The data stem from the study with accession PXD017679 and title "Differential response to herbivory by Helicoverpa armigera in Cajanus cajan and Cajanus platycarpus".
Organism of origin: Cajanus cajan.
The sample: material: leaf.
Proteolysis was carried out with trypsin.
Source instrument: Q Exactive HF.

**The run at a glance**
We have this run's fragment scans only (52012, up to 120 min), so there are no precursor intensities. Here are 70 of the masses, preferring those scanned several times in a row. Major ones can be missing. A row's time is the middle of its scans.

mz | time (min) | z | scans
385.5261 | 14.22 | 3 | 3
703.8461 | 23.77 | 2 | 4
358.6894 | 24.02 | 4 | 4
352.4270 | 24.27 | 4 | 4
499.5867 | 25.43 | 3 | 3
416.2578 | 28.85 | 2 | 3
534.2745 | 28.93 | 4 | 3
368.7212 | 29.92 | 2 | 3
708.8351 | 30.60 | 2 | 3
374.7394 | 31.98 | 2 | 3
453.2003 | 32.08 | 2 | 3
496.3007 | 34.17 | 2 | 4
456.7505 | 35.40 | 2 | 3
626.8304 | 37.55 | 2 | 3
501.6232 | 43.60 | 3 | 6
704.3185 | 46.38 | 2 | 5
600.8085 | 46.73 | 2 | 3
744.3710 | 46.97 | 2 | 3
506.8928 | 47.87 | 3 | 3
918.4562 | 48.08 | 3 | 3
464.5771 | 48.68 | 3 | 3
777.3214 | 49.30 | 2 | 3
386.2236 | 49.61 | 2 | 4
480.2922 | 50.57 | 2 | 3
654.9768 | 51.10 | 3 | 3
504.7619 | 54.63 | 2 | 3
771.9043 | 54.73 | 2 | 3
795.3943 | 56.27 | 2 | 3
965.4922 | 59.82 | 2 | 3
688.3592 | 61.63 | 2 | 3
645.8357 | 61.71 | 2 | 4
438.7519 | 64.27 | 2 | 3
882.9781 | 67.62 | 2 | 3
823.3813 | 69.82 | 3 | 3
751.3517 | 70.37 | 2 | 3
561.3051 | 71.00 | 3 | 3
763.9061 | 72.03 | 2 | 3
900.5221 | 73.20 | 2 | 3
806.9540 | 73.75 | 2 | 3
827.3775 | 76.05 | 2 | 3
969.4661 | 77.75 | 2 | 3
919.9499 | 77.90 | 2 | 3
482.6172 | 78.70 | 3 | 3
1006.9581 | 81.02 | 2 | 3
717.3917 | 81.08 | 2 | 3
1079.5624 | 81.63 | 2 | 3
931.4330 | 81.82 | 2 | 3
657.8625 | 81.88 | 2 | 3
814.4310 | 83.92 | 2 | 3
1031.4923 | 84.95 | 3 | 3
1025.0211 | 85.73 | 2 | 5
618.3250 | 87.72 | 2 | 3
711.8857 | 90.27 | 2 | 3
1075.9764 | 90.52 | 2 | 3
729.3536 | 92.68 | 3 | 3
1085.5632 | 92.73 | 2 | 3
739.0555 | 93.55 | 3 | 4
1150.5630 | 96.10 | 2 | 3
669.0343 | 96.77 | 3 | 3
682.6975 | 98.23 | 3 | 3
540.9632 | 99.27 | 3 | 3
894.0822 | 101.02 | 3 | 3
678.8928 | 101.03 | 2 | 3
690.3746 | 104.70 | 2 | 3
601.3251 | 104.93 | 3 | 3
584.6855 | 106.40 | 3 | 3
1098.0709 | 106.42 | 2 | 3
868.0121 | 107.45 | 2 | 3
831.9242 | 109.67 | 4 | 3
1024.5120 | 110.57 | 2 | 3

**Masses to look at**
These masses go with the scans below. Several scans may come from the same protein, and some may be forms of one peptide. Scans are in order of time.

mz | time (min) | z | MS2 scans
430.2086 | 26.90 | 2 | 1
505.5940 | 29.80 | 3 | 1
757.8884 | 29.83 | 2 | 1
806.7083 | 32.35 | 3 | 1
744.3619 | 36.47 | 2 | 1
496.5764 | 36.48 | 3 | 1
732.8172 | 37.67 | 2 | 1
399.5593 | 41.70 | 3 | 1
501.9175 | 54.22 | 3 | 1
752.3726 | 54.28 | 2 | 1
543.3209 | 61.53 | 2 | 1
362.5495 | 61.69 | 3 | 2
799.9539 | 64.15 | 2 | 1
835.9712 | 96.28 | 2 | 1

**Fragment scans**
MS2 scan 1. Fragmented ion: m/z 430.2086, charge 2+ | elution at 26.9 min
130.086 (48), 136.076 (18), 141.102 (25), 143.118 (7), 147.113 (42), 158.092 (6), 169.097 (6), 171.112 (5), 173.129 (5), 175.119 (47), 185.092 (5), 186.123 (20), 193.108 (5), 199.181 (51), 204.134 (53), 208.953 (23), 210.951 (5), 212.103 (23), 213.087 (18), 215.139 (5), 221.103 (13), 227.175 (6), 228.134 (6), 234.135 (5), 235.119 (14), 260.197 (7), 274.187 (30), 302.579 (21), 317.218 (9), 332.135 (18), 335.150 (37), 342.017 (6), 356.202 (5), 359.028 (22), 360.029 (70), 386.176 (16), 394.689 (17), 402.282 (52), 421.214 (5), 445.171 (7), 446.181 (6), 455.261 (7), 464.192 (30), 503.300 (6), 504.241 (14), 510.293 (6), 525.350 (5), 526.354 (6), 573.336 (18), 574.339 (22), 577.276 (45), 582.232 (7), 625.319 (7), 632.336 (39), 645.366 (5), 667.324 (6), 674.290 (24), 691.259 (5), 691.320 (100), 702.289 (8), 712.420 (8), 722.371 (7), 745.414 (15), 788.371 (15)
Leading candidate: APNLEC[Carbamidomethyl]R (prob. 98%)
Peak labels: y1 +R at 175.12, y2 +C[Carbamidomethyl] at 335.15, y3 +E at 464.19, y4 +L at 577.28, y5 +N at 691.32, y6 +P at 788.37, y6++ at 394.69, b2 +AP at 169.10, y1-NH3 at 158.09, y3-H2O at 446.18, y5-NH3 at 674.29, y6-NH3++ at 386.18, a2 at 141.10

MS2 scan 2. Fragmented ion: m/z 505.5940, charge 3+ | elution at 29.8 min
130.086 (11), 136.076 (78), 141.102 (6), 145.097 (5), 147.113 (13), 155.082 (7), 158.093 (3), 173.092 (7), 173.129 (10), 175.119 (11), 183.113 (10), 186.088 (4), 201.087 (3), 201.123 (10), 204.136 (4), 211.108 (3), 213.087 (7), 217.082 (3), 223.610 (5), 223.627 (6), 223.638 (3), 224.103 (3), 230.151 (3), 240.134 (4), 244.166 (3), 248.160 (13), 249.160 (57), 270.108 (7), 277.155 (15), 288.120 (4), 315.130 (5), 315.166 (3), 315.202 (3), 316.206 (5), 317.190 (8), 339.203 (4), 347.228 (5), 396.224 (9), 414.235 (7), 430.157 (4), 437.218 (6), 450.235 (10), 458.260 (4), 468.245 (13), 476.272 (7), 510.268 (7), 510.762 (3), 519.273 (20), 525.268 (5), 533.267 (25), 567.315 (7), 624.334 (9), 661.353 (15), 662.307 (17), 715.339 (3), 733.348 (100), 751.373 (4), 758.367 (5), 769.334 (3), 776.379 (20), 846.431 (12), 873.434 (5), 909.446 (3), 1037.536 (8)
Leading candidate: EVKEVGPDGQEVTK (prob. 99%)
Peak labels: y1 +K at 147.11, y2 +T at 248.16, y3 +V at 347.23, y4 +E at 476.27, y6 +GQ at 661.35, y7 +D at 776.38, y8 +P at 873.43, y8++ at 437.22, y1-NH3 at 130.09, y2-H2O at 230.15, y4-H2O at 458.26, y7-H2O at 758.37, b2-H2O at 211.11, b3-H2O at 339.20, b4-H2O at 468.25, b5-H2O at 567.32, b6-H2O at 624.33, a2 at 201.12, internal GPD at 270.11, internal GQE at 315.13, internal KEVG at 414.24, internal DGQE at 430.16

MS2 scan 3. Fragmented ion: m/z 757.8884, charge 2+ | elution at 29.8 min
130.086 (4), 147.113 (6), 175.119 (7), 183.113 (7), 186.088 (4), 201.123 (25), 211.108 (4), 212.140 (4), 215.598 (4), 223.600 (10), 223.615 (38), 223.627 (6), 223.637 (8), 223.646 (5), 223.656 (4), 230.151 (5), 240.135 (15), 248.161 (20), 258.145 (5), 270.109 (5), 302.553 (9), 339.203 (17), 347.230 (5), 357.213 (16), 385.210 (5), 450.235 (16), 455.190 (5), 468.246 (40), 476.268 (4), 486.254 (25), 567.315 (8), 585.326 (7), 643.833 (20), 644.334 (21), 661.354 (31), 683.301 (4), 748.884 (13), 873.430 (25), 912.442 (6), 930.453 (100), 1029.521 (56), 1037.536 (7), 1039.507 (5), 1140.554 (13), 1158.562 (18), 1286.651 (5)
Same neutral mass as scan 2, in a different charge state and at about the same time. Recurring here: that scan's y1, y2, y3, y4, y6 and y8.
Leading candidate: EVKEVGPDGQEVTK (prob. 99%)
Peak labels: y1 +K at 147.11, y2 +T at 248.16, y3 +V at 347.23, y4 +E at 476.27, y6 +GQ at 661.35, y8 +PD at 873.43, y9 +G at 930.45, y10 +V at 1029.52, y11 +E at 1158.56, y12 +K at 1286.65, y12++ at 643.83, b3 +EVK at 357.21, b4 +E at 486.25, b5 +V at 585.33, b10 at 1039.51, y1-NH3 at 130.09, y2-H2O at 230.15, y6-NH3 at 644.33, y9-H2O at 912.44, y11-H2O at 1140.55, b2-H2O at 211.11, b3-H2O at 339.20, b4-H2O at 468.25, b5-H2O at 567.32, a2 at 201.12, prec-H2O++ at 748.88, internal GQ at 186.09, internal KE-H2O at 240.14, internal KE at 258.15, internal GPD at 270.11

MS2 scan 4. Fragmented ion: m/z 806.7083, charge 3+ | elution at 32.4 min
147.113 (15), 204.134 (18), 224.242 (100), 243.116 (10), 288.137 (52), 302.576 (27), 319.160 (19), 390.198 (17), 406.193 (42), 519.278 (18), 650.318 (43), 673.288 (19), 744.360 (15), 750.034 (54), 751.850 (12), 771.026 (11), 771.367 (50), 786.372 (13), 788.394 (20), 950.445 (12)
Leading candidate: unknown

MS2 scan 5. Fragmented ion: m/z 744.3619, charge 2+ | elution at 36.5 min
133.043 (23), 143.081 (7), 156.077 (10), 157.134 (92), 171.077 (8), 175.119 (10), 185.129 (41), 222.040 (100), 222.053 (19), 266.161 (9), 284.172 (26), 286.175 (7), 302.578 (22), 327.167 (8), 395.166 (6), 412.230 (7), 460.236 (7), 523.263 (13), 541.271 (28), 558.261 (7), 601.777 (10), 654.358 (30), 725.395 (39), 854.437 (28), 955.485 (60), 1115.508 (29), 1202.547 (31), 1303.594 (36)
Leading candidate: AITSC[Carbamidomethyl]TEAIEQHK (prob. 99%)
Peak labels: y2 +HK at 284.17, y3 +Q at 412.23, y4 +E at 541.27, y5 +I at 654.36, y6 +A at 725.40, y7 +E at 854.44, y8 +T at 955.49, y9 +C[Carbamidomethyl] at 1115.51, y9++ at 558.26, y10 +S at 1202.55, y10++ at 601.78, y11 +T at 1303.59, b2 +AI at 185.13, b3 +T at 286.18, y2-H2O at 266.16, y4-H2O at 523.26, a2 at 157.13, internal EQH at 395.17, immonium C(cam) at 133.04

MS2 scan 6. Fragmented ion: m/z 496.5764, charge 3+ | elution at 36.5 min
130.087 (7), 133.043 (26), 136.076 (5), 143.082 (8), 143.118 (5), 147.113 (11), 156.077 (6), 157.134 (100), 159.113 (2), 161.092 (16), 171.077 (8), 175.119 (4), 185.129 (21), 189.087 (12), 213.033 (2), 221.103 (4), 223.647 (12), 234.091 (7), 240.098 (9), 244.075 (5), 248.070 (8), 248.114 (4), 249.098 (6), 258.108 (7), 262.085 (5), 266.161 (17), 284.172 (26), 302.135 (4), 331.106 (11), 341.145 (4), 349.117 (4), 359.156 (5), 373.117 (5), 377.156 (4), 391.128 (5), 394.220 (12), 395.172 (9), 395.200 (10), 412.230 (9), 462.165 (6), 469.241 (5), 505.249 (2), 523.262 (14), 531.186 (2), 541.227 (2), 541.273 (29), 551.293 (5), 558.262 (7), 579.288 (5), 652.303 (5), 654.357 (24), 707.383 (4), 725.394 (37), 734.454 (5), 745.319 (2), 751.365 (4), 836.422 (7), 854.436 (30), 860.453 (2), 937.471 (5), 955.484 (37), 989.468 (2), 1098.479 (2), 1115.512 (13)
The same neutral mass as scan 5, at another charge and at about the same time. The peaks in common include that scan's y3, y4, y5, y6, y7, y8, y9 and y9++.
Leading candidate: AITSC[Carbamidomethyl]TEAIEQHK (prob. 99%)
Peak labels: y1 +K at 147.11, y2 +H at 284.17, y3 +Q at 412.23, y4 +E at 541.27, y5 +I at 654.36, y6 +A at 725.39, y7 +E at 854.44, y8 +T at 955.48, y9 +C[Carbamidomethyl] at 1115.51, y9++ at 558.26, y11++ +TS at 652.30, b2 +AI at 185.13, y1-NH3 at 130.09, y2-H2O at 266.16, y3-H2O at 394.22, y3-NH3 at 395.20, y4-H2O at 523.26, y6-H2O at 707.38, y7-H2O at 836.42, y8-H2O at 937.47, y8-H2O++ at 469.24, y9-NH3 at 1098.48, b7-H2O at 745.32, a2 at 157.13, internal TS-CO at 161.09, internal TS-H2O at 171.08, internal TS at 189.09, internal C[Carbamidomethyl]T-CO at 234.09, internal EQ-H2O at 240.10, internal C[Carbamidomethyl]T-H2O at 244.08, internal SC[Carbamidomethyl] at 248.07, internal EQ at 258.11, internal C[Carbamidomethyl]T at 262.09, internal TEA at 302.14, internal TSC[Carbamidomethyl]-H2O at 331.11, internal TSC[Carbamidomethyl] at 349.12, internal C[Carbamidomethyl]TE-H2O at 373.12, internal C[Carbamidomethyl]TE at 391.13, internal C[Carbamidomethyl]TEA at 462.17, immonium C(cam) at 133.04

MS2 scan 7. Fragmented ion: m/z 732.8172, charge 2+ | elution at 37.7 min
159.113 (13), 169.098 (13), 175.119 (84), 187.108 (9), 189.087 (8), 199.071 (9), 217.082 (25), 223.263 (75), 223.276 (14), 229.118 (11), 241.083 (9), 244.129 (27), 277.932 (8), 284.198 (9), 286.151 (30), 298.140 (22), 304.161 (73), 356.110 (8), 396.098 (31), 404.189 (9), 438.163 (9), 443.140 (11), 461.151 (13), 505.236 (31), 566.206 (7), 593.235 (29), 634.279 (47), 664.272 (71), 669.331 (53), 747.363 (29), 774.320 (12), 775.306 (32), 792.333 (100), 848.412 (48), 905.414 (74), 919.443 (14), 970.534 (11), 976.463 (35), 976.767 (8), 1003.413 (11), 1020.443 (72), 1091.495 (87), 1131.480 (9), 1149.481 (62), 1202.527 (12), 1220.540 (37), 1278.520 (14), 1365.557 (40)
Leading candidate: VSEEDIQAC[Carbamidomethyl]EER (prob. 99%)
Peak labels: y1 +R at 175.12, y2 +E at 304.16, y4 +C[Carbamidomethyl]E at 593.24, y5 +A at 664.27, y6 +Q at 792.33, y7 +I at 905.41, y8 +D at 1020.44, y9 +E at 1149.48, y10 +E at 1278.52, y11 +S at 1365.56, b2 +VS at 187.11, y2-H2O at 286.15, y6-H2O at 774.32, y6-NH3 at 775.31, y8-NH3 at 1003.41, y9-H2O at 1131.48, b2-H2O at 169.10, b3-H2O at 298.14, a2 at 159.11, internal SE-CO at 189.09, internal SE-H2O at 199.07, internal SE at 217.08, internal DI at 229.12, internal SEED at 461.15

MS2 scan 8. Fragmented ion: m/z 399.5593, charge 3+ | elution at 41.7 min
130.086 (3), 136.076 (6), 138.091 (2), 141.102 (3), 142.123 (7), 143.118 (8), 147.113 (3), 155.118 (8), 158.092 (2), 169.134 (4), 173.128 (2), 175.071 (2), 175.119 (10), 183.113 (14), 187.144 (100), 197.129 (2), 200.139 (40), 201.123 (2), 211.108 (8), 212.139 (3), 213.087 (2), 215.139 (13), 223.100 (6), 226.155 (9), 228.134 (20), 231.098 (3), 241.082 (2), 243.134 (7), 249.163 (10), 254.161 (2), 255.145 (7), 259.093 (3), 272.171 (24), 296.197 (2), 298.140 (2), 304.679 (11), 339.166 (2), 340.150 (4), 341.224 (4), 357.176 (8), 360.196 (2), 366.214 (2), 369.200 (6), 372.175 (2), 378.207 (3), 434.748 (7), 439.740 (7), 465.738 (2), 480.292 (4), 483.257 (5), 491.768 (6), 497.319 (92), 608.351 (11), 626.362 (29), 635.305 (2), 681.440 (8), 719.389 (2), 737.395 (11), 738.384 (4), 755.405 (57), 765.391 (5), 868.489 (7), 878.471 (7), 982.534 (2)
Leading candidate: TLNLEEPKPR (prob. 99%)
Peak labels: y1 +R at 175.12, y2 +P at 272.17, y4 +PK at 497.32, y4++ at 249.16, y5 +E at 626.36, y6 +E at 755.41, y6++ at 378.21, y7 +L at 868.49, y7++ at 434.75, y8 +N at 982.53, y8++ at 491.77, b2 +TL at 215.14, y1-NH3 at 158.09, y2-H2O at 254.16, y2-NH3 at 255.15, y4-NH3 at 480.29, y5-H2O at 608.35, y5-H2O++ at 304.68, y6-H2O at 737.40, y6-NH3 at 738.38, y6-H2O++ at 369.20, y8-NH3++ at 483.26, b2-H2O at 197.13, a2 at 187.14, internal LN-CO at 200.14, internal PK at 226.16, internal LN at 228.13, internal EE-CO at 231.10, internal EE-H2O at 241.08, internal LE at 243.13, internal EE at 259.09, internal NLE-H2O at 339.17, internal NLE at 357.18, internal LEE at 372.18

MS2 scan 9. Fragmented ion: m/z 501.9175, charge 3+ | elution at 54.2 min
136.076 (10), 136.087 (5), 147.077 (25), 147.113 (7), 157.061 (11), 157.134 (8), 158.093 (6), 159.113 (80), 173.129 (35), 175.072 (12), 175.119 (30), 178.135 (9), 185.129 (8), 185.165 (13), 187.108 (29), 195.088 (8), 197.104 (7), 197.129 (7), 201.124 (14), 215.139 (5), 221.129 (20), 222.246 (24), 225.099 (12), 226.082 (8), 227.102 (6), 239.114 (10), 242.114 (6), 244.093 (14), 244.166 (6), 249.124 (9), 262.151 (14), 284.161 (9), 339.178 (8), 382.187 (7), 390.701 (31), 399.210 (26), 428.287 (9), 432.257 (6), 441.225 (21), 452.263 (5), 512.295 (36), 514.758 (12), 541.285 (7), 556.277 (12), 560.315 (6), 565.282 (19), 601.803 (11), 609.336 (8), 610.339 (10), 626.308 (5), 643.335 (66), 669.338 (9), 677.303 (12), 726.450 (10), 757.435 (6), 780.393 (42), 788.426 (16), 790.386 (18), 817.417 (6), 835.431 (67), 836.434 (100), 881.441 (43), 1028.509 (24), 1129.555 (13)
Leading candidate: SSSLTFTHMLHSR (prob. 99%)
Peak labels: y1 +R at 175.12, y2 +S at 262.15, y3 +H at 399.21, y4 +L at 512.30, y5 +M at 643.34, y6 +H at 780.39, y6++ at 390.70, y7 +T at 881.44, y7++ at 441.23, y8 +F at 1028.51, y8++ at 514.76, y9 +T at 1129.56, y9++ at 565.28, b2 +SS at 175.07, y1-NH3 at 158.09, y3-NH3 at 382.19, y5-NH3 at 626.31, y9-H2O++ at 556.28, b2-H2O at 157.06, b3-H2O at 244.09, a2 at 147.08, internal SL-CO at 173.13, internal HS-CO at 197.10, internal LT-H2O at 197.13, internal SL at 201.12, internal LT at 215.14, internal TF-CO at 221.13, internal HS at 225.10, internal TH at 239.11, internal TF at 249.12

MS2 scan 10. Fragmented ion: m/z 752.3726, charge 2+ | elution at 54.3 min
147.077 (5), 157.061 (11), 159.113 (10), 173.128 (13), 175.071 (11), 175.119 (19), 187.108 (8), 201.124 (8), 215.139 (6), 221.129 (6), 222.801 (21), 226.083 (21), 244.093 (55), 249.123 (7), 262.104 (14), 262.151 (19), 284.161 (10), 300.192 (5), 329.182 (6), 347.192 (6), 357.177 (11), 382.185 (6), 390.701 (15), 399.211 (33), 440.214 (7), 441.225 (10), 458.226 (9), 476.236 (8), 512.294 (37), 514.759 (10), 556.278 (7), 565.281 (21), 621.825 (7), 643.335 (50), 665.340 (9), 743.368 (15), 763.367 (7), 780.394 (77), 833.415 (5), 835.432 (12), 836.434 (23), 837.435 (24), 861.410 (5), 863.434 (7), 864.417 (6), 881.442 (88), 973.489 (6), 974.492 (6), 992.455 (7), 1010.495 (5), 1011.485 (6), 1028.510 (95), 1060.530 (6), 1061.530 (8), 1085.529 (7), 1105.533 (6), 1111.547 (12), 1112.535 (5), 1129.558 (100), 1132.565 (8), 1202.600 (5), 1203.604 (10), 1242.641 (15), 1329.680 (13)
Same neutral mass as scan 9, in a different charge state and at about the same time. The peaks in common include that scan's y6, y6++, y7, y7++, y8, y8++, y9 and y9++.
Leading candidate: SSSLTFTHMLHSR (prob. 99%)
Peak labels: y1 +R at 175.12, y2 +S at 262.15, y3 +H at 399.21, y4 +L at 512.29, y5 +M at 643.34, y6 +H at 780.39, y6++ at 390.70, y7 +T at 881.44, y7++ at 441.23, y8 +F at 1028.51, y8++ at 514.76, y9 +T at 1129.56, y9++ at 565.28, y10 +L at 1242.64, y10++ at 621.83, y11 +S at 1329.68, y11++ at 665.34, b2 +SS at 175.07, b3 +S at 262.10, b5 +LT at 476.24, b8 +FTH at 861.41, b9 +M at 992.46, b10 +L at 1105.53, y3-NH3 at 382.19, y6-NH3 at 763.37, y7-H2O at 863.43, y7-NH3 at 864.42, y8-H2O at 1010.50, y8-NH3 at 1011.49, y9-H2O at 1111.55, y9-NH3 at 1112.54, y9-H2O++ at 556.28, b2-H2O at 157.06, b3-H2O at 244.09, b4-H2O at 357.18, b5-H2O at 458.23, a2 at 147.08, a8 at 833.42, prec-H2O++ at 743.37, internal SL-CO at 173.13, internal SL at 201.12, internal LT at 215.14, internal TF-CO at 221.13, internal TF at 249.12

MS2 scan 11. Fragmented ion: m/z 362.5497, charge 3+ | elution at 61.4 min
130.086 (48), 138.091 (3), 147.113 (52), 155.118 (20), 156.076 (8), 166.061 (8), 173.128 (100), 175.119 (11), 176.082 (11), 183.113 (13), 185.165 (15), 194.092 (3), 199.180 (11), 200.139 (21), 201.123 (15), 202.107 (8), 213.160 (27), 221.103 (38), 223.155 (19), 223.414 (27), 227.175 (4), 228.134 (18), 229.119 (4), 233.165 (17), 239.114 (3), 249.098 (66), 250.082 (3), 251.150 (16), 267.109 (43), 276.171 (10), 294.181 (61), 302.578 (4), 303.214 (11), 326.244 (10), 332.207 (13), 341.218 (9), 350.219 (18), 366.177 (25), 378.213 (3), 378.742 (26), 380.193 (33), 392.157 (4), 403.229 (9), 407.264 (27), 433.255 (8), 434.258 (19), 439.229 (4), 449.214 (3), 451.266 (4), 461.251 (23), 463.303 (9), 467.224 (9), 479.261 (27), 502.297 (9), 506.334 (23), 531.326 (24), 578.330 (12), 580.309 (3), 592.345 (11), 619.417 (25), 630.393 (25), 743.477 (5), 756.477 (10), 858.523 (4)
Leading candidate: TVEHIVLFK (prob. 99%)
Peak labels: y1 +K at 147.11, y2 +F at 294.18, y3 +L at 407.26, y4 +V at 506.33, y5 +I at 619.42, y6 +H at 756.48, y6++ at 378.74, b2 +TV at 201.12, b4 +EH at 467.22, b5 +I at 580.31, y1-NH3 at 130.09, y2-H2O at 276.17, y7-H2O++ at 434.26, b2-H2O at 183.11, b4-H2O at 449.21, a2 at 173.13, a4 at 439.23, internal IVL at 326.24, internal HIV at 350.22, internal VEH at 366.18, internal EHI at 380.19, internal HIVL at 463.30, internal VEHI at 479.26

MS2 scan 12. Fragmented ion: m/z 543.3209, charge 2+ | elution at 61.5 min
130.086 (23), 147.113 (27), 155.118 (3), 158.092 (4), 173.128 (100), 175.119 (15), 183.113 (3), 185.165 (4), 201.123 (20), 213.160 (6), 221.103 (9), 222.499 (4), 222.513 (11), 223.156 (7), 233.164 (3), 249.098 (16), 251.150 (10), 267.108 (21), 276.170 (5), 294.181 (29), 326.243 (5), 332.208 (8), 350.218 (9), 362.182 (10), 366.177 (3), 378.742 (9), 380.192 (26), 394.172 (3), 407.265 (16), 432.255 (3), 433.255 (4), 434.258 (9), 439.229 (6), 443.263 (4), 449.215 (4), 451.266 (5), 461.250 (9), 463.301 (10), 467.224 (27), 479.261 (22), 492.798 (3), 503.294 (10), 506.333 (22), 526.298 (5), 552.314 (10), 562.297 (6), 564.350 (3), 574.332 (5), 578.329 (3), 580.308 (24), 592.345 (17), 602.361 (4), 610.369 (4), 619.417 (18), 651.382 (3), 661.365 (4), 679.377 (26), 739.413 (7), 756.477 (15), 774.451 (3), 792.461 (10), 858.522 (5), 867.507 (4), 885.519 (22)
Same neutral mass as scan 11, at another charge and at about the same time. Shared peaks include that scan's b5, y1, y2, y3, y4, y5, y6 and y6++.
Leading candidate: TVEHIVLFK (prob. 99%)
Peak labels: y1 +K at 147.11, y2 +F at 294.18, y3 +L at 407.27, y4 +V at 506.33, y5 +I at 619.42, y6 +H at 756.48, y6++ at 378.74, y7 +E at 885.52, y7++ at 443.26, y8++ +V at 492.80, b2 +TV at 201.12, b4 +EH at 467.22, b5 +I at 580.31, b6 +V at 679.38, b7 +L at 792.46, y1-NH3 at 130.09, y2-H2O at 276.17, y7-H2O at 867.51, y7-H2O++ at 434.26, b2-H2O at 183.11, b4-H2O at 449.22, b5-H2O at 562.30, b6-H2O at 661.37, b7-H2O at 774.45, a2 at 173.13, a4 at 439.23, a5 at 552.31, a6 at 651.38, internal IV-CO at 185.17, internal IV at 213.16, internal HI-CO at 223.16, internal EH-H2O at 249.10, internal HI at 251.15, internal EH at 267.11, internal IVL at 326.24, internal HIV at 350.22, internal EHI-H2O at 362.18, internal VEH at 366.18, internal EHI at 380.19, internal HIVL at 463.30, internal VEHI at 479.26

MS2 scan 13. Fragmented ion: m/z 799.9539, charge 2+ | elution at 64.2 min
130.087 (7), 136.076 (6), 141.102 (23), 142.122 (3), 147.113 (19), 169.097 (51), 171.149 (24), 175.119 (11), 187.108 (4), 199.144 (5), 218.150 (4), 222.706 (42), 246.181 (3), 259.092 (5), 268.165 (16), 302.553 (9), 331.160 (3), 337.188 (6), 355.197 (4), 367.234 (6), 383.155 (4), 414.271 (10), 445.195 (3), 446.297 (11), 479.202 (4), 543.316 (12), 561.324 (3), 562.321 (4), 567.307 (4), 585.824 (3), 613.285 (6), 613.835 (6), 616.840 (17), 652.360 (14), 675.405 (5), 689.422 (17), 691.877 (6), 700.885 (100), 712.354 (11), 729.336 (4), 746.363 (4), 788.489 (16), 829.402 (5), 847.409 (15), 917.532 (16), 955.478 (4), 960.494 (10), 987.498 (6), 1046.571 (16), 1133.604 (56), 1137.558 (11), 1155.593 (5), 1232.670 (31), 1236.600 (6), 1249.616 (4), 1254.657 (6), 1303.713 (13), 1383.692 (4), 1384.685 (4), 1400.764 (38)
Leading candidate: VVPAVSEEVKDSLVK (prob. 99%)
Peak labels: y1 +K at 147.11, y2 +V at 246.18, y4 +SL at 446.30, y5 +D at 561.32, y6 +K at 689.42, y7 +V at 788.49, y8 +E at 917.53, y9 +E at 1046.57, y10 +S at 1133.60, y10++ at 567.31, y11 +V at 1232.67, y11++ at 616.84, y12 +A at 1303.71, y12++ at 652.36, y13 +P at 1400.76, y13++ at 700.89, b2 +VV at 199.14, b4 +PA at 367.23, y1-NH3 at 130.09, y5-H2O at 543.32, y13-H2O++ at 691.88, a2 at 171.15, internal PA-CO at 141.10, internal PA at 169.10, internal VS at 187.11, internal EE at 259.09, internal VPA at 268.17, internal KDS at 331.16, internal PAVS at 355.20, internal VSEE at 445.20, internal PAVSEE at 613.29

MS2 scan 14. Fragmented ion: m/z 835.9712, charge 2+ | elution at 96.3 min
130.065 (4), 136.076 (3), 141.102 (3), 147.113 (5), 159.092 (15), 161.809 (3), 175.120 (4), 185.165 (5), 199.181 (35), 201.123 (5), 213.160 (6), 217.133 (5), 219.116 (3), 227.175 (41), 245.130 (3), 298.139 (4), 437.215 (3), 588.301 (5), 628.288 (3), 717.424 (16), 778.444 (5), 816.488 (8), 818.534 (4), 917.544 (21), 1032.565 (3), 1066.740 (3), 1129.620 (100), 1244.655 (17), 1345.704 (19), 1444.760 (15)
Leading candidate: IIVTDPDTVLNTLTR (prob. 99%)
Peak labels: y1 +R at 175.12, y6 at 717.42, y7 +V at 816.49, y8 +T at 917.54, y9 +D at 1032.57, y10 +P at 1129.62, y11 +D at 1244.66, y12 +T at 1345.70, y13 +V at 1444.76, b2 +II at 227.18, a2 at 199.18, internal IV-CO at 185.17, internal VT at 201.12, internal IV at 213.16

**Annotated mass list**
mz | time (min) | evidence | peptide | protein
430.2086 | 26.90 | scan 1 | APNLEC[Carbamidomethyl]R | Eukaryotic translation initiation factor 2 subunit alpha (A0A151SNX2)
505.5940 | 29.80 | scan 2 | EVKEVGPDGQEVTK | Eukaryotic translation initiation factor 2 subunit alpha (A0A151SNX2)
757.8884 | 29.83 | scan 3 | EVKEVGPDGQEVTK | Eukaryotic translation initiation factor 2 subunit alpha (A0A151SNX2)
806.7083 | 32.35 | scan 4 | unassigned | -
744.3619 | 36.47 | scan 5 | AITSC[Carbamidomethyl]TEAIEQHK | Eukaryotic translation initiation factor 2 subunit alpha (A0A151SNX2)
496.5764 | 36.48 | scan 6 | AITSC[Carbamidomethyl]TEAIEQHK | Eukaryotic translation initiation factor 2 subunit alpha (A0A151SNX2)
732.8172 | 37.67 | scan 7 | VSEEDIQAC[Carbamidomethyl]EER | Eukaryotic translation initiation factor 2 subunit alpha (A0A151SNX2)
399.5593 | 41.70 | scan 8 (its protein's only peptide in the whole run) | TLNLEEPKPR | Uncharacterized protein (A0A151S781) (rests on one peptide)
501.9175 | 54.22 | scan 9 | SSSLTFTHMLHSR | Stress-response A/B barrel domain-containing protein (A0A151SSS8)
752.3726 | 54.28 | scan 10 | SSSLTFTHMLHSR | Stress-response A/B barrel domain-containing protein (A0A151SSS8)
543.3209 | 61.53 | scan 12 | TVEHIVLFK | Stress-response A/B barrel domain-containing protein (A0A151SSS8)
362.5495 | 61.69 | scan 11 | TVEHIVLFK | Stress-response A/B barrel domain-containing protein (A0A151SSS8)
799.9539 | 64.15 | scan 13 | VVPAVSEEVKDSLVK | Eukaryotic translation initiation factor 2 subunit alpha (A0A151SNX2)
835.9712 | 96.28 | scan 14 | IIVTDPDTVLNTLTR | Eukaryotic translation initiation factor 2 subunit alpha (A0A151SNX2)

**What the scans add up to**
- Scans 1, 2, 3, 5, 6, 7, 13 and 14: 6 peptides of Eukaryotic translation initiation factor 2 subunit alpha (KK1_002724, A0A151SNX2). These scans cover residues 2-8, 91-102, 148-191 and 267-279 of its 340 residues.
- Scans 9, 10, 11 and 12: 2 peptides of Stress-response A/B barrel domain-containing protein (KK1_004134, A0A151SSS8). These scans cover residues 40-48 and 87-99 of its 252 residues.